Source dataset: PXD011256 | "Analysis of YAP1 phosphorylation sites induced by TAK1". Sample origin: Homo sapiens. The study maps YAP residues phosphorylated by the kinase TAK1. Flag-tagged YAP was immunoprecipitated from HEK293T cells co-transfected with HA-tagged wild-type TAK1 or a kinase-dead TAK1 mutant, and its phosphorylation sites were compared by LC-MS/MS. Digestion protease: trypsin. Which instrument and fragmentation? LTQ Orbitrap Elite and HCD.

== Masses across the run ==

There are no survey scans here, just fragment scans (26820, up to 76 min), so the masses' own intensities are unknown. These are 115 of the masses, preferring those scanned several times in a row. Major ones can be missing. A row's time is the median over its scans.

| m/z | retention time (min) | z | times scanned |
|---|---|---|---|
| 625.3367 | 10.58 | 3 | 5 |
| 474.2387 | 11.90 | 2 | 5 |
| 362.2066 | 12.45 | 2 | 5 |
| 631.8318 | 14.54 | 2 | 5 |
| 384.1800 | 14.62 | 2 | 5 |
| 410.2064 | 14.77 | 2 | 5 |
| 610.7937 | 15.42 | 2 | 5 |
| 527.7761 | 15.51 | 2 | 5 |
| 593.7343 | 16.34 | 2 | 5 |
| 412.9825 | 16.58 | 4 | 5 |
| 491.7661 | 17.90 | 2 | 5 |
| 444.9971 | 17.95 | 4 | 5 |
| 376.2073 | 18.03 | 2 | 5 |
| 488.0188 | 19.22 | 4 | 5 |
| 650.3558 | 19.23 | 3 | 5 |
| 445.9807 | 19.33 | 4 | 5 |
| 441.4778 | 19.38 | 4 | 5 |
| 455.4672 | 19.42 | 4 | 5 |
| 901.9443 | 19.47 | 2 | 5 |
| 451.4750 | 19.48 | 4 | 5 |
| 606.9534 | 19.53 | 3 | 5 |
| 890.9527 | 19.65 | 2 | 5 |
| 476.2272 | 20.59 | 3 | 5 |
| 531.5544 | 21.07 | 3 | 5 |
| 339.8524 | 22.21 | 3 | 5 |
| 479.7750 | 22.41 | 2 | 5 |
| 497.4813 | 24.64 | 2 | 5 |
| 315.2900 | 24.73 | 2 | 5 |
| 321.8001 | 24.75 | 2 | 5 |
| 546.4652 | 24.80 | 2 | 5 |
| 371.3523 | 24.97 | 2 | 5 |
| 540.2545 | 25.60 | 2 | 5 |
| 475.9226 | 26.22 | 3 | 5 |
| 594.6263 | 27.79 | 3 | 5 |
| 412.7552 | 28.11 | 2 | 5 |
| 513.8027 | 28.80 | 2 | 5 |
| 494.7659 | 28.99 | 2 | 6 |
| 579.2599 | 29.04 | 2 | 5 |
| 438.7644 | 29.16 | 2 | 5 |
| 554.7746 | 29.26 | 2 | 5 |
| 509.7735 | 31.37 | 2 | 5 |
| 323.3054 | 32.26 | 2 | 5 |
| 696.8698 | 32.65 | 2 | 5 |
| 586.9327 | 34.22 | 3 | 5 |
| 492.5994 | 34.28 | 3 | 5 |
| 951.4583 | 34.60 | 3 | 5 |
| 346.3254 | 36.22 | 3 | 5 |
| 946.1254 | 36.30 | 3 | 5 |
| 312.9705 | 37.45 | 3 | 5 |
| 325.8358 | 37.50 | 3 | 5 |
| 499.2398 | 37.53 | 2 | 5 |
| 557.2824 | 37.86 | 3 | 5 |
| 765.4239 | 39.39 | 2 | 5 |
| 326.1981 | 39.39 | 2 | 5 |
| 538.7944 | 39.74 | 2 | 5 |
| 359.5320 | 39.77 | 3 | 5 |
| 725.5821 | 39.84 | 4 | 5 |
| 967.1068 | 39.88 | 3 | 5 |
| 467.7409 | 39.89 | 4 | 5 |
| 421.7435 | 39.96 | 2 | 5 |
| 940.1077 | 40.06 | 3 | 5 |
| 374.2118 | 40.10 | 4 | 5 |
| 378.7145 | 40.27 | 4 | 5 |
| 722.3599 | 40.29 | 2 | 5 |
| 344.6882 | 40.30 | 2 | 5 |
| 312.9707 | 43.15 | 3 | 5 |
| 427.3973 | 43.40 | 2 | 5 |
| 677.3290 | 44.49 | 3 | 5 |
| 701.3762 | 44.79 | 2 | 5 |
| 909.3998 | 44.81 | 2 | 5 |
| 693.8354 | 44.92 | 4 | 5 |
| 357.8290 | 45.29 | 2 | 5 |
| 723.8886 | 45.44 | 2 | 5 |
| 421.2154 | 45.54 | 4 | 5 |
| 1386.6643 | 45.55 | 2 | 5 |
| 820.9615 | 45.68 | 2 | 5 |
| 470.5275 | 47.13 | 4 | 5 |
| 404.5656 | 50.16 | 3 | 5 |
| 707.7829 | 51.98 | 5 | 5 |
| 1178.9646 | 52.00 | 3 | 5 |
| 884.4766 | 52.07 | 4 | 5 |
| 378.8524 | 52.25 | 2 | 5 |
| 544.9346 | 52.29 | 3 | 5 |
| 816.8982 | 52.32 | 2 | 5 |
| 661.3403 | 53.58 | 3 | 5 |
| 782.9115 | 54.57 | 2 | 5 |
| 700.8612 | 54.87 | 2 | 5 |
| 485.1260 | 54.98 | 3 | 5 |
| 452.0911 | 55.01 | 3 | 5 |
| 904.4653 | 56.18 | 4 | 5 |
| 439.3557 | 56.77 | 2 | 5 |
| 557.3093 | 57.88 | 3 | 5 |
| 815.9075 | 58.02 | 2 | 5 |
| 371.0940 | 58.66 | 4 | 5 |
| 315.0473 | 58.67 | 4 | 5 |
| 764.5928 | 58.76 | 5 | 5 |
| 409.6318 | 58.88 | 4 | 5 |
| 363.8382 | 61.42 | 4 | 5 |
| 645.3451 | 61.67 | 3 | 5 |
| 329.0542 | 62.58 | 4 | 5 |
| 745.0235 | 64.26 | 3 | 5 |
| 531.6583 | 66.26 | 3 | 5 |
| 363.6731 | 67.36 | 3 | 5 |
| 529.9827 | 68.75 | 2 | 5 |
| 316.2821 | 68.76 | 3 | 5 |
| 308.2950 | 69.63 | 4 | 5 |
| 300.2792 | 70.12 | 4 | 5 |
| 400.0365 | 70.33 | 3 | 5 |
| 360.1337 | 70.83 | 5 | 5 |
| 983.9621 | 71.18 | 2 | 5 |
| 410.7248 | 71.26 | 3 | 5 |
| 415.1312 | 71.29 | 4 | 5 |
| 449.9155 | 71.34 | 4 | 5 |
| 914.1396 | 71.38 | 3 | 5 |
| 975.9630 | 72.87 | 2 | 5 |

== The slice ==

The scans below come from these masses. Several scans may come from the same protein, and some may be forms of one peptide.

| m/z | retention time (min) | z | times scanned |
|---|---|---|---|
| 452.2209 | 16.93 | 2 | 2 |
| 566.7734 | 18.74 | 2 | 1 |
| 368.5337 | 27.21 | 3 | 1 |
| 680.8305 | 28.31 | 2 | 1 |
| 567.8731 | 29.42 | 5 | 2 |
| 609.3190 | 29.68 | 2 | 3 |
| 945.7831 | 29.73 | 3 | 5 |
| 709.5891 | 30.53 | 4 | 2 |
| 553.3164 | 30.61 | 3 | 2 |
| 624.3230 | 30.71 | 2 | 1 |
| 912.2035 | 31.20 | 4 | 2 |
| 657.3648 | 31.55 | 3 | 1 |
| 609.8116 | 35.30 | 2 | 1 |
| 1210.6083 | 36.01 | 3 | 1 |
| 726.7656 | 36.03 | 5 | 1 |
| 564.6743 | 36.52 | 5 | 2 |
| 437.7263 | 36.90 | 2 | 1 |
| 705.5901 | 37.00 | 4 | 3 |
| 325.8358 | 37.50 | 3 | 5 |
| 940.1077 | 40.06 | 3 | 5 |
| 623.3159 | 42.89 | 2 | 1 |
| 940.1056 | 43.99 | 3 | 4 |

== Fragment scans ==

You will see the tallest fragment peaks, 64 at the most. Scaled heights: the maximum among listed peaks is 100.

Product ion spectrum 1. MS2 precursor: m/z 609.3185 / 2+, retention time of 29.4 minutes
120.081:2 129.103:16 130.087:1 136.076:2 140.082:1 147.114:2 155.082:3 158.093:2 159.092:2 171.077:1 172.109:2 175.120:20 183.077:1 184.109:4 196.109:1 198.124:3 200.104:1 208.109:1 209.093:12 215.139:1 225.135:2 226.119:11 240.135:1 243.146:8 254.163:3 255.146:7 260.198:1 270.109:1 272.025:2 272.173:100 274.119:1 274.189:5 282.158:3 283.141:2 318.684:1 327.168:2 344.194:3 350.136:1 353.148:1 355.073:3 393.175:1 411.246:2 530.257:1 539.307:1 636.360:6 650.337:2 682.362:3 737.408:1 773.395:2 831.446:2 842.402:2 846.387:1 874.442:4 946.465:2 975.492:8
Peak annotations: y1 175.120; y2 272.173; y6 773.395; y7 874.442; y8 975.492; b2 243.146; b3 344.194; b7 831.446; b8 946.465; y1-17 158.093; y2-18 254.163; y2-17 255.146; b2-18 225.135; b2-17 226.119; b3-17 327.168; internal SW 274.119; Imm-W 159.092
Candidate: NKTTSWLDPR [0.99]
From: Transcriptional coactivator YAP1 (YAP1, P46937)

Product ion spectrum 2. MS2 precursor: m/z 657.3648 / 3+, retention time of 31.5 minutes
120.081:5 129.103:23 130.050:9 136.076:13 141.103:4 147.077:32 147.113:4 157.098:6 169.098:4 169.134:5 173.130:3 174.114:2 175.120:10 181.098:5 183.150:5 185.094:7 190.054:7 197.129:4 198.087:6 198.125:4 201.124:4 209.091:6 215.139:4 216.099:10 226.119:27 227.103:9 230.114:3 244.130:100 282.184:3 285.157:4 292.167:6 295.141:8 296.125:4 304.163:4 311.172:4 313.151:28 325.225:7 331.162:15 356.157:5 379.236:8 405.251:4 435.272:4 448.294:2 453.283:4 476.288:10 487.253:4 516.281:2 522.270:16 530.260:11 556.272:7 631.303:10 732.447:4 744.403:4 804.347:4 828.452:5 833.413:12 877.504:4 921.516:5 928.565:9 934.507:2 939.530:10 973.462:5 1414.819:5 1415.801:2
Peak annotations: y1 147.077; y2 244.130; y3 331.162; y5 556.272; y9 934.507; b2 201.124; b5 487.253; b9 939.530; b14 1414.819; y1-17 130.050; y2-18 226.119; y2-17 227.103; y3-18 313.151; b3-18 311.172; b9-18 921.516; a2 173.130; internal AP-28 141.103; internal SP-28 157.098; internal AP 169.098; internal PV-28 169.134; internal SP 185.094; internal PV 197.129; internal SQ-18 198.087; internal SQ 216.099; internal PLA 282.184; internal PPP 292.167; internal PVK 325.225; internal PPLA 379.236; internal PPPL 405.251; internal PVKQ 453.283; internal PPPLA 476.288
Candidate: ISQSAPVKQPPPLAPQSPQ [0.90]
From: Transcriptional coactivator YAP1 (YAP1, P46937)

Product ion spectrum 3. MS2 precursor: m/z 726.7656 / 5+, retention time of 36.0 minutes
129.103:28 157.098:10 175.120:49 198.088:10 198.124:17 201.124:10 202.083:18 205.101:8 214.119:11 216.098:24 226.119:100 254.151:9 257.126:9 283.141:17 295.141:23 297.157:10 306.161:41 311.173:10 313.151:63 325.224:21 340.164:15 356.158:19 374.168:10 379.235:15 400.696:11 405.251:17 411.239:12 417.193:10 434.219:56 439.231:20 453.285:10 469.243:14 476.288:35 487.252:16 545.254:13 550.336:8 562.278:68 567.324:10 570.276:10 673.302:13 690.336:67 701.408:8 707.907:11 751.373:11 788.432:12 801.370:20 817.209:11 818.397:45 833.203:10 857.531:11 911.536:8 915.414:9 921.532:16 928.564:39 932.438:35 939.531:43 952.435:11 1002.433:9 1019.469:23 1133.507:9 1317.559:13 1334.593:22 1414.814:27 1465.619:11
Against scan 2, the neutral mass is about 1659.72 Da heavier. Recurring here: that scan's b2, b5, b9 and b14.
Peak annotations: y1 175.120; y2 306.161; y3 434.219; y4 562.278; y5 690.336; y6 818.397; y7 932.438; y8 1019.469; y9 1133.507; y12 1334.593; y13 1465.619; y18^2+ 952.435; b2 201.124; b5 487.252; b9 939.531; b11^2+ 567.324; b14 1414.814; b14^2+ 707.907; y3-17 417.193; y4-17 545.254; y6-17 801.370; y7-17 915.414; y12-17 1317.559; b3-18 311.173; b5-18 469.243; a9 911.536; internal GV-28 129.103; internal GV 157.098; internal SQ-18 198.088; internal QP-28 198.124; internal SN 202.083; internal GGV 214.119; internal SQ 216.098; internal QP 226.119; internal QQ 257.126; internal PQG 283.141; internal PQS-18 295.141; internal APQ 297.157; internal PQS 313.151; internal PVK 325.224; internal PQGG 340.164; internal SQSA 374.168; internal PPLA 379.235; internal PPPL 405.251; internal PQGGV 439.231; internal PVKQ 453.285; internal PPPLA 476.288; internal PVKQP 550.336; internal PQGGVM 570.276
Candidate: ISQSAPVKQPPPLAPQSPQGGVMGGSNSNQQQQMR [0.99]
From: Transcriptional coactivator YAP1 (YAP1, P46937)

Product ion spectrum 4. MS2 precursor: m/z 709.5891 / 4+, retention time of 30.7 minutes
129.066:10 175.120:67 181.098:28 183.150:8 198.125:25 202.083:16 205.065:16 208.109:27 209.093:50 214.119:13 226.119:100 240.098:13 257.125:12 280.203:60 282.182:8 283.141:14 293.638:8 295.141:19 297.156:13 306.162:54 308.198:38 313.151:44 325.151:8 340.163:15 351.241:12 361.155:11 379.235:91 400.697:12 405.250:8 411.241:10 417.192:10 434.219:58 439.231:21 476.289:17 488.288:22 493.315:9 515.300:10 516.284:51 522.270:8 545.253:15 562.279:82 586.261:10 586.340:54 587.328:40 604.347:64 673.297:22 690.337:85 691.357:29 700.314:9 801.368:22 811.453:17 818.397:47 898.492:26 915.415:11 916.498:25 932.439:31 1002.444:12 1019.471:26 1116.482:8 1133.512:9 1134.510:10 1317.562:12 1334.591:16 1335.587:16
Against scan 3, this peptide measures about 794.46 Da lighter. Recurring here: scan 3's y3, y4, y5, y6, y7, y8, y9 and y12.
Peak annotations: y1 175.120; y2 306.162; y3 434.219; y4 562.279; y5 690.337; y6 818.397; y7 932.439; y8 1019.471; y9 1133.512; y12 1334.591; b2 226.119; b6 604.347; b9 916.498; y3-17 417.192; y4-17 545.253; y6-17 801.368; y7-17 915.415; y8-17 1002.444; y12-17 1317.562; b2-18 208.109; b2-17 209.093; b5-18 515.300; b5-17 516.284; b6-18 586.340; b8-18 811.453; a2 198.125; internal SN 202.083; internal M[Oxidation]G 205.065; internal GGV 214.119; internal QQ 257.125; internal PLA 282.182; internal PQG 283.141; internal PQS-18 295.141; internal APQ 297.156; internal PPL 308.198; internal PQS 313.151; internal PQGG 340.163; internal GGVM[Oxidation] 361.155; internal PPLA 379.235; internal PPPL 405.250; internal PQGGV 439.231; internal PPPLA 476.289; y9 isotope 1134.510; y12 isotope 1335.587
Candidate: QPPPLAPQSPQGGVM[Oxidation]GGSNSNQQQQMR [0.99]
From: Transcriptional coactivator YAP1 (YAP1, P46937)

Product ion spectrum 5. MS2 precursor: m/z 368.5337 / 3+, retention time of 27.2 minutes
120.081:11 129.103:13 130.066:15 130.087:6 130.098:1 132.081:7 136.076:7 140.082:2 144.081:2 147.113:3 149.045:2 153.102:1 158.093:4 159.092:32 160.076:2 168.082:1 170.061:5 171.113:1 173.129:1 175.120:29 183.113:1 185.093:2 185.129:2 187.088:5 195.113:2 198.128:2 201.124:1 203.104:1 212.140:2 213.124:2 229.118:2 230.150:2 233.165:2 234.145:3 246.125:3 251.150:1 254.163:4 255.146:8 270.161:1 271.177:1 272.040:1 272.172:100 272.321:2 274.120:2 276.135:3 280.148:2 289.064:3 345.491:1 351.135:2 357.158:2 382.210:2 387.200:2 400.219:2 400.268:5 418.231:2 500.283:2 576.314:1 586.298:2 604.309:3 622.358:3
Relative to scan 1, the neutral mass is about 114.04 Da lighter. Recurring here: scan 1's y1 and y2. Shifted by that mass: scan 1's b3 to 230.150 (b2 here).
Peak annotations: y1 175.120; y2 272.172; y3 387.200; y4 500.283; b2 230.150; b4 418.231; b5 604.309; y1-17 158.093; y2-18 254.163; y2-17 255.146; b2-18 212.140; b2-17 213.124; b4-18 400.219; b5-18 586.298; a5 576.314; internal TT-18 185.093; internal LD-28 201.124; internal TT 203.104; internal LD 229.118; internal SW-28 246.125; internal SW 274.120; Imm-W 159.092
Candidate: KTTSWLDPR [0.99]
From: Transcriptional coactivator YAP1 (YAP1, P46937) (or a close relative)

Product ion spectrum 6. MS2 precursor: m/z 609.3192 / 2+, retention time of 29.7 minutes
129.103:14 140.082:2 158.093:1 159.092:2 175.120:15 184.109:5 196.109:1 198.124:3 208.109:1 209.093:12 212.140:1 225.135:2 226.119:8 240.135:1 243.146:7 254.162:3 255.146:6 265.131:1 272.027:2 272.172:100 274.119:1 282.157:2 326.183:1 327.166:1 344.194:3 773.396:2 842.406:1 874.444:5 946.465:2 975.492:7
The same precursor as scan 1 and at about the same time. The peaks in common include that scan's b2, b3, b8, y1, y2, y6, y7 and y8.
Peak annotations: y1 175.120; y2 272.172; y6 773.396; y7 874.444; y8 975.492; b2 243.146; b3 344.194; b8 946.465; y1-17 158.093; y2-18 254.162; y2-17 255.146; b2-18 225.135; b2-17 226.119; b3-18 326.183; b3-17 327.166; internal SW 274.119; Imm-W 159.092
Candidate: NKTTSWLDPR [0.99]
From: Transcriptional coactivator YAP1 (YAP1, P46937)

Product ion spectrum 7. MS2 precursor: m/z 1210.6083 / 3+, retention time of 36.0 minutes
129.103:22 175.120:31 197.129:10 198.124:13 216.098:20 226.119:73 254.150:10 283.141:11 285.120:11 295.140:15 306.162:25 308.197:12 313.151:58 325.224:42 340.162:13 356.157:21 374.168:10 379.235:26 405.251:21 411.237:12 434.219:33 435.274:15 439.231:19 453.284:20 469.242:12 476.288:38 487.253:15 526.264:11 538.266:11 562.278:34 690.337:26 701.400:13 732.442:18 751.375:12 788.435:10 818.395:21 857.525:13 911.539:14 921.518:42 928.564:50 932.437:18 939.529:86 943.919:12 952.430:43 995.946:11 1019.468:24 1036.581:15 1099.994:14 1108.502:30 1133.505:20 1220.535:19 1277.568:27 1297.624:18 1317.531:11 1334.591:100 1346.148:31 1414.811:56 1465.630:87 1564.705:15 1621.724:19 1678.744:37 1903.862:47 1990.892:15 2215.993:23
Same neutral mass as scan 3, in a different charge state and at about the same time. Recurring here: that scan's y5, y6, y7, y8, y9, y12, y13 and y18^2+.
Peak annotations: y1 175.120; y2 306.162; y3 434.219; y4 562.278; y5 690.337; y6 818.395; y7 932.437; y8 1019.468; y9 1133.505; y11 1277.568; y12 1334.591; y13 1465.630; y14 1564.705; y15 1621.724; y16 1678.744; y18 1903.862; y18^2+ 952.430; y19 1990.892; y19^2+ 995.946; y21 2215.993; y21^2+ 1108.502; y25^2+ 1297.624; y26^2+ 1346.148; b5 487.253; b9 939.529; b10 1036.581; b14 1414.811; y18-17^2+ 943.919; y21-17^2+ 1099.994; b5-18 469.242; b9-18 921.518; a9 911.539; internal PV 197.129; internal QP-28 198.124; internal SQ 216.098; internal QP 226.119; internal PQG 283.141; internal PQS-18 295.140; internal PPL 308.197; internal PQS 313.151; internal PVK 325.224; internal PQGG 340.162; internal SQSA 374.168; internal PPLA 379.235; internal PPPL 405.251; internal PQGGV 439.231; internal PVKQ 453.284; internal PPPLA 476.288; internal PQSPQ 538.266
Candidate: ISQSAPVKQPPPLAPQSPQGGVMGGSNSNQQQQMR [0.99]
From: Transcriptional coactivator YAP1 (YAP1, P46937)

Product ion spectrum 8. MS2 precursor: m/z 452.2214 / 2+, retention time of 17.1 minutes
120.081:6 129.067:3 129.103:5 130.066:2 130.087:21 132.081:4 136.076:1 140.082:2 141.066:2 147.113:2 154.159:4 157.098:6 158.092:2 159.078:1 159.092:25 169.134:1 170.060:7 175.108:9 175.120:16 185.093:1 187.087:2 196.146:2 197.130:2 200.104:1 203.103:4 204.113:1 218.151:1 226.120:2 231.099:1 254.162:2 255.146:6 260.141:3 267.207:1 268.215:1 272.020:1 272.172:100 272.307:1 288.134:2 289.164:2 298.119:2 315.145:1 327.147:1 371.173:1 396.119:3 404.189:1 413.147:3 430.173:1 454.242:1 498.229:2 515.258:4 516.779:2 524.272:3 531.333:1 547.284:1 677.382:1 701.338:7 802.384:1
Peak annotations: y1 175.120; y2 272.172; y4 515.258; y5 701.338; y6 802.384; b2 203.103; y1-17 158.092; y2-18 254.162; y2-17 255.146; y4-17 498.229; b2-18 185.093; b3-18 371.173; a2 175.108; internal TW-28 260.141; internal TW 288.134; internal WQ 315.145; internal WQD 430.173; Imm-W 159.092
Candidate: TTWQDPR [0.98]
From: Transcriptional coactivator YAP1 (YAP1, P46937) (or a close relative)

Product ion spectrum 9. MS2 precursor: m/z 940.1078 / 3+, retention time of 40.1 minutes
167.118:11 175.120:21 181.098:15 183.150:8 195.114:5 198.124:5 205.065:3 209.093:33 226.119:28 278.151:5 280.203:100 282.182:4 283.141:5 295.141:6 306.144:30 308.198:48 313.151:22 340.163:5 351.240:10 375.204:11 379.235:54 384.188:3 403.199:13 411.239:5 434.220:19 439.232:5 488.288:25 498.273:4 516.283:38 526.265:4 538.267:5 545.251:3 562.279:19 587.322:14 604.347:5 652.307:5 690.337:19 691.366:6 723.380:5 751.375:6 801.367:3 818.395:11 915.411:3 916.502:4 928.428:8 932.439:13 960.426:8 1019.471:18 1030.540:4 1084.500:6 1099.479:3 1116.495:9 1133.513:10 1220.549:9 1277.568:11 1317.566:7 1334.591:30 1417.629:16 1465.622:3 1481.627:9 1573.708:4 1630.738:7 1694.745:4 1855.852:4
Against scan 4, the neutral mass is about 17.03 Da lighter. Recurring here: that scan's y3, y4, y5, y6, y7, y8, y9 and y12. Moved by the same mass: that scan's b2 to 209.093, b6 to 587.322.
Peak annotations: y1 175.120; y3 434.220; y4 562.279; y5 690.337; y6 818.395; y7 932.439; y8 1019.471; y9 1133.513; y10 1220.549; y11 1277.568; y12 1334.591; y13 1481.627; y16 1694.745; y18^2+ 960.426; y21^2+ 1116.495; b2 209.093; b3 306.144; b4 403.199; b5 516.283; b6 587.322; y4-17 545.251; y6-17 801.367; y7-17 915.411; y12-17 1317.566; y13-64 1417.629; y15-64 1573.708; y16-64 1630.738; y18-64 1855.852; y18-64^2+ 928.428; y21-64^2+ 1084.500; b5-18 498.273; a2 181.098; a3 278.151; a4 375.204; a5 488.288; internal PP-28 167.118; internal PP 195.114; internal PQ-28 198.124; internal M[Oxidation]G 205.065; internal PQ 226.119; internal PLA 282.182; internal PQG 283.141; internal PQS-18 295.141; internal PPL 308.198; internal PQS 313.151; internal PQGG 340.163; internal PPLA 379.235; internal APQS 384.188; internal PQGGV 439.232; internal PQSPQ 538.267; internal PPLAPQ 604.347
Candidate: [Gln->pyro-Glu]-QPPPLAPQSPQGGVM[Oxidation]GGSNSNQQQQMR [0.99]
From: Transcriptional coactivator YAP1 (YAP1, P46937)

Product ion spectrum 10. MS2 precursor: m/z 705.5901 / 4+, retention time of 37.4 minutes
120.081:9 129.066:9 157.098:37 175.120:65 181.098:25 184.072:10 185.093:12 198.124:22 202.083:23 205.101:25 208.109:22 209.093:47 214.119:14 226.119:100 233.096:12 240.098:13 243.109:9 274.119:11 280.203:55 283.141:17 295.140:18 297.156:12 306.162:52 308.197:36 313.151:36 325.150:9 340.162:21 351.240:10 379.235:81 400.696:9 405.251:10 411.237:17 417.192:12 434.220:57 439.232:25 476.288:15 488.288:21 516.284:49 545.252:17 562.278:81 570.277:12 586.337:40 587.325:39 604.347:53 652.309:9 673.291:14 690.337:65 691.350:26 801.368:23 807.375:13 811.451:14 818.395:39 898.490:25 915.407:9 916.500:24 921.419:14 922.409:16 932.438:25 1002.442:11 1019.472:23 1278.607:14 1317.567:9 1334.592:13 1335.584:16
Relative to scan 4, this peptide measures about 16.00 Da lighter. Shared peaks include that scan's y2, y3, y4, y5, y6, y7, y8 and y12.
Peak annotations: y1 175.120; y2 306.162; y3 434.220; y4 562.278; y5 690.337; y6 818.395; y7 932.438; y8 1019.472; y12 1334.592; b2 226.119; b6 604.347; b9 916.500; y3-17 417.192; y4-17 545.252; y6-17 801.368; y7-17 915.407; y8-17 1002.442; y12-17 1317.567; b2-18 208.109; b2-17 209.093; b5-17 516.284; b6-18 586.337; b6-17 587.325; b8-18 811.451; a2 198.124; internal GV 157.098; internal SN-18 184.072; internal SP 185.093; internal SN 202.083; internal GGV 214.119; internal NQ 243.109; internal PQG 283.141; internal PQS-18 295.140; internal APQ 297.156; internal PPL 308.197; internal PQS 313.151; internal PQGG 340.162; internal PPLA 379.235; internal PPPL 405.251; internal PQGGV 439.232; internal PPPLA 476.288; y12 isotope 1335.584
Candidate: QPPPLAPQSPQGGVMGGSNSNQQQQMR [0.90]
From: Transcriptional coactivator YAP1 (YAP1, P46937)

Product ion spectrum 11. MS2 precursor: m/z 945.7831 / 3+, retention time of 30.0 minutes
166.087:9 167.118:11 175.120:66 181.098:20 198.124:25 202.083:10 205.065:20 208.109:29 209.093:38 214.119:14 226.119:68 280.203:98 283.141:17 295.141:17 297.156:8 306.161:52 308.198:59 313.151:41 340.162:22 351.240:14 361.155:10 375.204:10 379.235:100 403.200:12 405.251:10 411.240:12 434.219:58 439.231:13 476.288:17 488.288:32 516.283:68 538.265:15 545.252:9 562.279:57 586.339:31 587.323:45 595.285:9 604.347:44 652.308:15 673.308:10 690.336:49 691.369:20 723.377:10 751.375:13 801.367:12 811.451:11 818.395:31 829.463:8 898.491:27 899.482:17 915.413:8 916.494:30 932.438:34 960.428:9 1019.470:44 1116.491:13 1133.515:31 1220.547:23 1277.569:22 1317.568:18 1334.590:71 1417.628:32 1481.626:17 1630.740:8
The same neutral mass as scan 4, at another charge. Shared peaks include scan 4's y3, y4, y5, y6, y7, y8, y9 and y12.
Peak annotations: y1 175.120; y2 306.161; y3 434.219; y4 562.279; y5 690.336; y6 818.395; y7 932.438; y8 1019.470; y9 1133.515; y10 1220.547; y11 1277.569; y12 1334.590; y13 1481.626; y18^2+ 960.428; y21^2+ 1116.491; b2 226.119; b6 604.347; b8 829.463; b9 916.494; y4-17 545.252; y5-17 673.308; y6-17 801.367; y7-17 915.413; y12-17 1317.568; y13-64 1417.628; y16-64 1630.740; b2-18 208.109; b2-17 209.093; b4-17 403.200; b5-17 516.283; b6-18 586.339; b6-17 587.323; b8-18 811.451; a2 198.124; internal SN 202.083; internal M[Oxidation]G 205.065; internal GGV 214.119; internal PQG 283.141; internal PQS-18 295.141; internal APQ 297.156; internal PPL 308.198; internal PQS 313.151; internal PQGG 340.162; internal GGVM[Oxidation] 361.155; internal PPLA 379.235; internal PPPL 405.251; internal PQGGV 439.231; internal PPPLA 476.288; internal PQSPQ 538.265; internal PQSPQG 595.285
Candidate: QPPPLAPQSPQGGVM[Oxidation]GGSNSNQQQQMR [0.99]
From: Transcriptional coactivator YAP1 (YAP1, P46937)

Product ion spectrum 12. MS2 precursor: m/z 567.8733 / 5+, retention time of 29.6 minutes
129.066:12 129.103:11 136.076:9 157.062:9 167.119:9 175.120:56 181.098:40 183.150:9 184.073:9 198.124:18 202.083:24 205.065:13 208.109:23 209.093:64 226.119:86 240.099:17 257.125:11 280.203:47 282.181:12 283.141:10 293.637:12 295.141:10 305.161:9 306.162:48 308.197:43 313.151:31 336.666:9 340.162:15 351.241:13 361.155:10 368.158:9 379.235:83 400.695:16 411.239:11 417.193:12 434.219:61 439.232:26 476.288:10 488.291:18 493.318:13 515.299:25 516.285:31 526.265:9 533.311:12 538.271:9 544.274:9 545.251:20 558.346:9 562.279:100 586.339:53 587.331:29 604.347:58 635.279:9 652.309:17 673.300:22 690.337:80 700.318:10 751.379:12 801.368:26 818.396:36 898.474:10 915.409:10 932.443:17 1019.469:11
Same neutral mass as scan 11, in a different charge state and at about the same time. The peaks in common include that scan's y1, y2, y3, y4, y5, y6, y7 and y8.
Peak annotations: y1 175.120; y2 306.162; y3 434.219; y4 562.279; y5 690.337; y6 818.396; y7 932.443; y8 1019.469; b2 226.119; b5 533.311; b6 604.347; y3-17 417.193; y4-17 545.251; y6-17 801.368; y7-17 915.409; b2-18 208.109; b2-17 209.093; b3-18 305.161; b5-18 515.299; b5-17 516.285; b6-18 586.339; b9-18 898.474; a2 198.124; internal SN-18 184.073; internal SN 202.083; internal M[Oxidation]G 205.065; internal QQ 257.125; internal PLA 282.181; internal PQG 283.141; internal PQS-18 295.141; internal PPL 308.197; internal PQS 313.151; internal PQGG 340.162; internal GGVM[Oxidation] 361.155; internal PPLA 379.235; internal PQGGV 439.232; internal PPPLA 476.288
Candidate: QPPPLAPQSPQGGVM[Oxidation]GGSNSNQQQQMR [0.90]
From: Transcriptional coactivator YAP1 (YAP1, P46937)

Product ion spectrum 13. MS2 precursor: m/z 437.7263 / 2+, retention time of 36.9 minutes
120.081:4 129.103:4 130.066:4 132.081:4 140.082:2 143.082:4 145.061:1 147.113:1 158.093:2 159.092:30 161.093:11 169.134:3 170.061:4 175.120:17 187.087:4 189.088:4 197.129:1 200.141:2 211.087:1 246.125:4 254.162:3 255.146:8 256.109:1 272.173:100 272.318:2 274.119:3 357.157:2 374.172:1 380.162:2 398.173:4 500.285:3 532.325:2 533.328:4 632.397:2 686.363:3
Compared with scan 5, the neutral mass is about 229.14 Da lighter. Shared peaks include scan 5's y1, y2 and y4. Moved by the same mass: that scan's b4 to 189.088 (b2 here).
Peak annotations: y1 175.120; y2 272.173; y4 500.285; y5 686.363; b2 189.088; y1-17 158.093; y2-18 254.162; y2-17 255.146; b3-18 357.157; a2 161.093; internal SW-28 246.125; internal SW-18 256.109; internal SW 274.119; Imm-W 159.092
Candidate: TSWLDPR [0.95]
From: Transcriptional coactivator YAP1 (YAP1, P46937) (or a close relative)

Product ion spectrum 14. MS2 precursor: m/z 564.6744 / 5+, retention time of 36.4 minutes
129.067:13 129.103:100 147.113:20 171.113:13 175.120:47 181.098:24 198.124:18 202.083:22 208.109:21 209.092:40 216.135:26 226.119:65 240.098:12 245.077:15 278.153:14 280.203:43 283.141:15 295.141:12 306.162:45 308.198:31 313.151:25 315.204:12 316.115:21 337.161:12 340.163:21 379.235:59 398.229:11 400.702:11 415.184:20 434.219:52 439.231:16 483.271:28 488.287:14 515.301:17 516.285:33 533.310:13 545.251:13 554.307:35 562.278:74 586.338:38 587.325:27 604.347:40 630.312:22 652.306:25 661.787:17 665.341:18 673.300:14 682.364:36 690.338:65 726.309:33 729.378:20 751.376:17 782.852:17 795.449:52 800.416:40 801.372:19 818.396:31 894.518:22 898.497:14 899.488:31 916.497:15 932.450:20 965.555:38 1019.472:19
The same neutral mass as scan 10, at another charge. Shared peaks include scan 10's b9, y1, y2, y3, y4, y5, y6 and y8.
Peak annotations: y1 175.120; y2 306.162; y3 434.219; y4 562.278; y5 690.338; y6 818.396; y8 1019.472; y14^2+ 782.852; b2 226.119; b5 533.310; b6 604.347; b9 916.497; y4-17 545.251; y5-17^2+ 337.161; y6-17 801.372; b2-18 208.109; b2-17 209.092; b5-18 515.301; b5-17 516.285; b6-18 586.338; b6-17 587.325; a2 198.124; internal SN 202.083; internal PQG 283.141; internal PQS-18 295.141; internal PPL 308.198; internal PQS 313.151; internal PQGG 340.163; internal PPLA 379.235; internal PQGGV 439.231
Candidate: QPPPLAPQSPQGGVMGGSNSNQQQQMR [0.99]
From: Transcriptional coactivator YAP1 (YAP1, P46937)
Another precursor seems to contribute: SKVDEAVAVLQAHQAK/3 at m/z 565.31, with y1 147.113; b2 216.135; b3 315.204; y4 483.271; y5 554.307; b6 630.312; y6 682.364; b7 729.378; y7 795.449; b8 800.416; y8 894.518; b9 899.488; y9 965.555

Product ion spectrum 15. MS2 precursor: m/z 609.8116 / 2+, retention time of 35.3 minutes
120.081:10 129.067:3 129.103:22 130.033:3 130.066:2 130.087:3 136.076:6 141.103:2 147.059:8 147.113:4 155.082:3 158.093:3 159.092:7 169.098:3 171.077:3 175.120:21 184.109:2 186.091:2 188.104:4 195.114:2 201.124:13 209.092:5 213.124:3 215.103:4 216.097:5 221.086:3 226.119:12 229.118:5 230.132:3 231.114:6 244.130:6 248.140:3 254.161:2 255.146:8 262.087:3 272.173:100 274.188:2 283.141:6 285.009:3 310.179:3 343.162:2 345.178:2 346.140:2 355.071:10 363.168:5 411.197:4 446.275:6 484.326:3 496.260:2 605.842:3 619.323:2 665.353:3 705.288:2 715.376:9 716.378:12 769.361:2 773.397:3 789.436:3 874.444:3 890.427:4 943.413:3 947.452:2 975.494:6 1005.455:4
Relative to scan 6, this peptide measures about 0.98 Da heavier. Shared peaks include that scan's y1, y2, y6, y7 and y8. Shifted by that mass: that scan's b2 to 244.130, b3 to 345.178, b8 to 947.452.
Peak annotations: y1 175.120; y2 272.173; y6 773.397; y7 874.444; y8 975.494; b2 244.130; b3 345.178; b8 947.452; y1-17 158.093; y2-18 254.161; y2-17 255.146; b2-18 226.119; internal LD-28 201.124; internal LD 229.118; Imm-W 159.092
Candidate: N[Deamidated]KTTSWLDPR [0.98]
From: Transcriptional coactivator YAP1 (YAP1, P46937)

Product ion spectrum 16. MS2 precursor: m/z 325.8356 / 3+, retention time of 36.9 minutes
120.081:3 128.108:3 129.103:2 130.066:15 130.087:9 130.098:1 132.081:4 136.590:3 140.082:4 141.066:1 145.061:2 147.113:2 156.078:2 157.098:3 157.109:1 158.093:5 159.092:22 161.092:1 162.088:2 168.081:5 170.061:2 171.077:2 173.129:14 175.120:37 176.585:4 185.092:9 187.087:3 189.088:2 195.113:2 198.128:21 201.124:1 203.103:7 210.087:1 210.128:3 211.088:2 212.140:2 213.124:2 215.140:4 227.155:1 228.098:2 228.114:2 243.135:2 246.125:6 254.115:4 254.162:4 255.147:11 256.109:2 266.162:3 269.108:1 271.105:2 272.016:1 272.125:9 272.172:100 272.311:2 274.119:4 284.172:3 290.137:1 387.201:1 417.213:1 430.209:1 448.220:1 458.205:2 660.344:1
Against scan 13, the neutral mass is about 101.05 Da heavier. The peaks in common include scan 13's y1 and y2. Shifted by that mass: that scan's b2 to 290.137 (b3 here).
Peak annotations: y1 175.120; y2 272.172; y2^2+ 136.590; y3 387.201; b2 203.103; b3 290.137; y1-18 157.109; y1-17 158.093; y2-18 254.162; y2-17 255.147; b2-18 185.092; b3-18 272.125; b4-18 458.205; internal TS-28 161.092; internal TS-18 171.077; internal TS 189.088; internal SW-28 246.125; internal SW-18 256.109; internal SW 274.119; Imm-W 159.092
Candidate: TTSWLDPR [0.95]
From: Transcriptional coactivator YAP1 (YAP1, P46937) (or a close relative)

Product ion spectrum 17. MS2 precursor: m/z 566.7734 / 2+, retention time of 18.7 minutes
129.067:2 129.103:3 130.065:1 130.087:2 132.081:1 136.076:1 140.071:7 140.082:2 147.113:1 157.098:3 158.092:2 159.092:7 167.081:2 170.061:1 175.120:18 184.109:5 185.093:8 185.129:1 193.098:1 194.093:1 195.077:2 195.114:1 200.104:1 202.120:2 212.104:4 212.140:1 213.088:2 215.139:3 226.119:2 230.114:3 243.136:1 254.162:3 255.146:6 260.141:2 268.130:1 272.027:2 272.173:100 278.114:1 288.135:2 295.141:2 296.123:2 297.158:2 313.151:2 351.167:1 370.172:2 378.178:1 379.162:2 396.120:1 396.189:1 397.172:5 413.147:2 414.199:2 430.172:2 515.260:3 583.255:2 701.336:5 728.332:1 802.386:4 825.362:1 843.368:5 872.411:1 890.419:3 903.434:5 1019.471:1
Against scan 8, this peptide measures about 229.10 Da heavier. Shared peaks include that scan's y1, y2, y4, y5 and y6.
Peak annotations: y1 175.120; y2 272.173; y4 515.260; y5 701.336; y6 802.386; y7 903.434; b2 230.114; y1-17 158.092; y2-18 254.162; y2-17 255.146; y3-17 370.172; b2-18 212.104; b2-17 213.088; b3-18 313.151; b4-18 414.199; b6-18 728.332; b7-18 843.368; a2 202.120; internal TW-28 260.141; internal TW 288.135; internal WQD 430.172; Imm-W 159.092
Candidate: QTTTWQDPR [0.99]
From: Transcriptional coactivator YAP1 (YAP1, P46937)

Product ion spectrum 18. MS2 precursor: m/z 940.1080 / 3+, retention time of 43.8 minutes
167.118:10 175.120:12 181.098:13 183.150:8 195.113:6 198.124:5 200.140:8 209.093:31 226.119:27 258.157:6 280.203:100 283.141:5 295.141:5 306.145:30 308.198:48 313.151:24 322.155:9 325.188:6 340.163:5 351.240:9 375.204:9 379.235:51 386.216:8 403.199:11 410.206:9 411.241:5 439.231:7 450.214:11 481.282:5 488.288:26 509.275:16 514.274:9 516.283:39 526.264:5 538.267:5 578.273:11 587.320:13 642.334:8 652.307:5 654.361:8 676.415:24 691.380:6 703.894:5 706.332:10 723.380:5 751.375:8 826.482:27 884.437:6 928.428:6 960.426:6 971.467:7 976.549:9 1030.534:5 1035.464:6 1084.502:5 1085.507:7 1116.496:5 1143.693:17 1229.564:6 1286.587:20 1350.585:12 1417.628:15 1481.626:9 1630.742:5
Same precursor as scan 9, but 4 min later. A modification may sit on another residue here, which would move the fragments between the two sites. Shared peaks include scan 9's b3, b4, b5, b6, y1, y13, y18^2+ and y21^2+.
Peak annotations: y1 175.120; y2 322.155; y3 450.214; y4 578.273; y5 706.332; y8 1035.464; y12 1350.585; y13 1481.626; y18^2+ 960.426; y21^2+ 1116.496; b2 209.093; b3 306.145; b4 403.199; b5 516.283; b6 587.320; y2-64 258.157; y3-64 386.216; y4-64 514.274; y5-64 642.334; y7-64 884.437; y8-64 971.467; y9-64 1085.507; y11-64 1229.564; y12-64 1286.587; y13-64 1417.628; y16-64 1630.742; y18-64^2+ 928.428; y21-64^2+ 1084.502; a2 181.098; a4 375.204; a5 488.288; internal PQG 283.141; internal PQS-18 295.141; internal PPL 308.198; internal PQS 313.151; internal PQGG 340.163; internal PPLA 379.235; internal PQSP 410.206; internal PQGGV 439.231; internal PQSPQ 538.267
Candidate: [Gln->pyro-Glu]-QPPPLAPQSPQGGVMGGSNSNQQQQM[Oxidation]R [0.99]
From: Transcriptional coactivator YAP1 (YAP1, P46937)
Another precursor seems to contribute: NLPPSGAVPVTGIPPHVVK/2 at m/z 940.05, with b3 325.188; b5 509.275; y6 676.415; y11 1143.693

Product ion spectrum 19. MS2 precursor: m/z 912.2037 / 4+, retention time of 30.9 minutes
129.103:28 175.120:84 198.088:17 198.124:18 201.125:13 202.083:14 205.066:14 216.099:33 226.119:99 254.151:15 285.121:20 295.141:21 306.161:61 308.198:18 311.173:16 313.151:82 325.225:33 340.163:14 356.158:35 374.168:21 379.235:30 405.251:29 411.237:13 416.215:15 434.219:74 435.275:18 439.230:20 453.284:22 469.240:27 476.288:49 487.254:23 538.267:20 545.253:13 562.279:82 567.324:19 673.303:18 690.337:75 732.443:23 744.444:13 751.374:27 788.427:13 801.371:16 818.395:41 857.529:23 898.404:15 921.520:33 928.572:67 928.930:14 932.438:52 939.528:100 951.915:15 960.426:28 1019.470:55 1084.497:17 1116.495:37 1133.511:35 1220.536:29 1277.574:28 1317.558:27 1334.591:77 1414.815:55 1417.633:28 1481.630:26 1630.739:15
Against scan 7, this peptide measures about 15.98 Da heavier. Shared peaks include that scan's y4, y5, y6, y7, y8, y9, y11 and y12. Shifted by that mass, divided by the ion's charge: that scan's y13 to 1481.630, y18^2+ to 960.426, y21^2+ to 1116.495.
Peak annotations: y1 175.120; y2 306.161; y3 434.219; y4 562.279; y5 690.337; y6 818.395; y7 932.438; y8 1019.470; y9 1133.511; y10 1220.536; y11 1277.574; y12 1334.591; y13 1481.630; y18^2+ 960.426; y21^2+ 1116.495; b2 201.125; b4 416.215; b5 487.254; b9 939.528; b11^2+ 567.324; b14 1414.815; y4-17 545.253; y5-17 673.303; y6-17 801.371; y12-17 1317.558; y13-64 1417.633; y16-64 1630.739; y18-17^2+ 951.915; y21-64^2+ 1084.497; b3-18 311.173; b5-18 469.240; b9-18 921.520; internal SQ-18 198.088; internal QP-28 198.124; internal SN 202.083; internal M[Oxidation]G 205.066; internal SQ 216.099; internal QP 226.119; internal PQS-18 295.141; internal PPL 308.198; internal PQS 313.151; internal PVK 325.225; internal PQGG 340.163; internal SQSA 374.168; internal PPLA 379.235; internal PPPL 405.251; internal PQGGV 439.230; internal PVKQ 453.284; internal PPPLA 476.288; internal PQSPQ 538.267
Candidate: ISQSAPVKQPPPLAPQSPQGGVM[Oxidation]GGSNSNQQQQMR [0.99]
From: Transcriptional coactivator YAP1 (YAP1, P46937)

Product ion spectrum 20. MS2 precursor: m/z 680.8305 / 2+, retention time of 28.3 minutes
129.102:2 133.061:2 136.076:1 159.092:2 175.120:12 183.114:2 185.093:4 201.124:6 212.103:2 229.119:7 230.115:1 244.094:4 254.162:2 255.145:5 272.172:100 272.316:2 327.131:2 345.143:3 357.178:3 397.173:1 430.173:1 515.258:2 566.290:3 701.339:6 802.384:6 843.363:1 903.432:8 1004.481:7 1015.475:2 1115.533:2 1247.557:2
Relative to scan 17, this peptide measures about 228.11 Da heavier. Shared peaks include that scan's y1, y2, y4, y5, y6 and y7.
Peak annotations: y1 175.120; y2 272.172; y4 515.258; y5 701.339; y6 802.384; y7 903.432; y8 1004.481; y10 1247.557; b2 229.119; b3 357.178; y2-18 254.162; y2-17 255.145; a2 201.124; internal QT-18 212.103; internal QT 230.115; internal DQ 244.094; internal DQT-18 327.131; internal DQT 345.143; internal WQD 430.173; Imm-W 159.092
Candidate: IDQTTTWQDPR [0.99]
From: Transcriptional coactivator YAP1 (YAP1, P46937)

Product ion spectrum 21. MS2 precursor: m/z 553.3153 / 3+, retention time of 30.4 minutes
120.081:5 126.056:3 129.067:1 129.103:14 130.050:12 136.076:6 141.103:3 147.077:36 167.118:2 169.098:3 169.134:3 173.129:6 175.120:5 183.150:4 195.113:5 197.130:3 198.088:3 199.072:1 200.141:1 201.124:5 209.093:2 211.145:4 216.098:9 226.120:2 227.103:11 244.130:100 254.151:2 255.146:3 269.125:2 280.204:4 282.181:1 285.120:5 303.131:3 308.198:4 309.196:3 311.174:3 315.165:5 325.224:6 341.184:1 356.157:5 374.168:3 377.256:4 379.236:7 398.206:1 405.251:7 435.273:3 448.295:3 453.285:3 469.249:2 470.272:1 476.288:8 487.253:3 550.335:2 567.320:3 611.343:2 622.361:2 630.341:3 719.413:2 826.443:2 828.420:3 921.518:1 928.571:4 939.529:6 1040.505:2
Relative to scan 2, this peptide measures about 312.15 Da lighter. Recurring here: scan 2's b2, b5, b9, y1 and y2. Moved by the same mass: scan 2's y9 to 622.361 (y6 here).
Peak annotations: y1 147.077; y2 244.130; y3 315.165; y6 622.361; y7 719.413; b2 201.124; b5 487.253; b9 939.529; b9^2+ 470.272; b11^2+ 567.320; y1-18 129.067; y1-17 130.050; y2-18 226.120; y2-17 227.103; b3-18 311.174; b4-18 398.206; b5-18 469.249; b9-18 921.518; a2 173.129; internal AP-28 141.103; internal PP-28 167.118; internal AP 169.098; internal PV-28 169.134; internal PL-28 183.150; internal PP 195.113; internal PV 197.130; internal SQ-18 198.088; internal PL 211.145; internal SQ 216.098; internal PLA 282.181; internal SQS-18 285.120; internal SQS 303.131; internal PPL 308.198; internal PVK 325.224; internal SQSA 374.168; internal PPLA 379.236; internal PPPL 405.251; internal PVKQ 453.285; internal PPPLA 476.288; internal PVKQP 550.335
Candidate: ISQSAPVKQPPPLAPQ [0.99]
From: Transcriptional coactivator YAP1 (YAP1, P46937)

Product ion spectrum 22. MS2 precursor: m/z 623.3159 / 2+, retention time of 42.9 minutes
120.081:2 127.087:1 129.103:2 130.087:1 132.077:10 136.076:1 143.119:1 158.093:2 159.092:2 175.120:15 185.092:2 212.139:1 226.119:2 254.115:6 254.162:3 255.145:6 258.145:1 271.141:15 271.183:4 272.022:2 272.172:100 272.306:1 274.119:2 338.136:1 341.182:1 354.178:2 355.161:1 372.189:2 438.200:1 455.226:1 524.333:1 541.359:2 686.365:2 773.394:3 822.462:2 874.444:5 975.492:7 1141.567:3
Against scan 6, the neutral mass is about 27.99 Da heavier. Recurring here: scan 6's y1, y2, y6, y7 and y8. Shifted by that mass: that scan's b2 to 271.141, b3 to 372.189.
Peak annotations: y1 175.120; y2 272.172; y5 686.365; y6 773.394; y7 874.444; y8 975.492; b2 271.141; b3 372.189; y1-17 158.093; y2-18 254.162; y2-17 255.145; b2-17 254.115; b3-18 354.178; b3-17 355.161; b4-18 455.226; internal SW 274.119; Imm-W 159.092
Candidate: [Formyl]-NKTTSWLDPR [0.75]; NK[Formyl]TTSWLDPR [0.15]
These differ only in where the modification sits.
From: Transcriptional coactivator YAP1 (YAP1, P46937)

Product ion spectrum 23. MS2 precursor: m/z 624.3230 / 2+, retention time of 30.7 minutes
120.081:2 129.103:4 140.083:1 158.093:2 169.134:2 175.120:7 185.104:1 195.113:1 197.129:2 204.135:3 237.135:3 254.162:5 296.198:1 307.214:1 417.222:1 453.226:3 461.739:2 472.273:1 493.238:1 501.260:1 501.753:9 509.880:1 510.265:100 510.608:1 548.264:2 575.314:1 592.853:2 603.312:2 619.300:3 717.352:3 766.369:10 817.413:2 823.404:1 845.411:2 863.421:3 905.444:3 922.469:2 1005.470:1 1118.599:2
Peak annotations: y1 175.120; y3 417.222; y4 548.264; y5 619.300; y6 766.369; y7 922.469; y7^2+ 461.739; y8^2+ 510.265; y1-17 158.093; y7-17 905.444; y7-17^2+ 453.226; y8-17^2+ 501.753; internal PR 254.162; internal PRFAM 603.312; internal PRFAMN 717.352; Imm-F 120.081
Candidate: LDPRFAMNQR [0.98]
From: Transcriptional coactivator YAP1 (YAP1, P46937)

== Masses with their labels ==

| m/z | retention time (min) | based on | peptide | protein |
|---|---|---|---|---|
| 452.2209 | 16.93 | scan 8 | TTWQDPR | YAP1 (or a close relative) |
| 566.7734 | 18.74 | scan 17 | QTTTWQDPR | YAP1 |
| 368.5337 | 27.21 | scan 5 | KTTSWLDPR | YAP1 (or a close relative) |
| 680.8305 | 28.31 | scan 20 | IDQTTTWQDPR | YAP1 |
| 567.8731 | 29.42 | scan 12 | QPPPLAPQSPQGGVM[Oxidation]GGSNSNQQQQMR | YAP1 |
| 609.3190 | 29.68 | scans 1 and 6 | NKTTSWLDPR | YAP1 |
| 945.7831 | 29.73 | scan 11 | QPPPLAPQSPQGGVM[Oxidation]GGSNSNQQQQMR | YAP1 |
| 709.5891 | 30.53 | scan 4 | QPPPLAPQSPQGGVM[Oxidation]GGSNSNQQQQMR | YAP1 |
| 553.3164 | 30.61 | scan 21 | ISQSAPVKQPPPLAPQ | YAP1 |
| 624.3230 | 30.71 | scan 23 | LDPRFAMNQR | YAP1 |
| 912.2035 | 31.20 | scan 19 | ISQSAPVKQPPPLAPQSPQGGVM[Oxidation]GGSNSNQQQQMR | YAP1 |
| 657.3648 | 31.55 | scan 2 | ISQSAPVKQPPPLAPQSPQ | YAP1 |
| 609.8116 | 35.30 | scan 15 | N[Deamidated]KTTSWLDPR | YAP1 |
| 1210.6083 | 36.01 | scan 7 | ISQSAPVKQPPPLAPQSPQGGVMGGSNSNQQQQMR | YAP1 |
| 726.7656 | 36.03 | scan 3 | ISQSAPVKQPPPLAPQSPQGGVMGGSNSNQQQQMR | YAP1 |
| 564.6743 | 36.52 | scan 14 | QPPPLAPQSPQGGVMGGSNSNQQQQMR | YAP1 |
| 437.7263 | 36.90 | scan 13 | TSWLDPR | YAP1 (or a close relative) |
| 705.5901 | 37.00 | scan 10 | QPPPLAPQSPQGGVMGGSNSNQQQQMR | YAP1 |
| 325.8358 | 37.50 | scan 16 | TTSWLDPR | YAP1 (or a close relative) |
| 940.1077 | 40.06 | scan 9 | [Gln->pyro-Glu]-QPPPLAPQSPQGGVM[Oxidation]GGSNSNQQQQMR | YAP1 |
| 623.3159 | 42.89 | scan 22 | [Formyl]-NKTTSWLDPR (site uncertain) | YAP1 |
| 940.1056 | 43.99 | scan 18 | [Gln->pyro-Glu]-QPPPLAPQSPQGGVMGGSNSNQQQQM[Oxidation]R | YAP1 |

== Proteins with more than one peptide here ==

- Scans 1, 2, 3, 4, 5, 6, 7, 8, 9, 10, 11, 12, 13, 14, 15, 16, 17, 18, 19, 20, 21, 22 and 23: 12 peptides of Transcriptional coactivator YAP1 (YAP1, P46937). These scans cover residues 193-203 and 253-307 of its 504 residues. 4 of the peptides could also come from a close relative.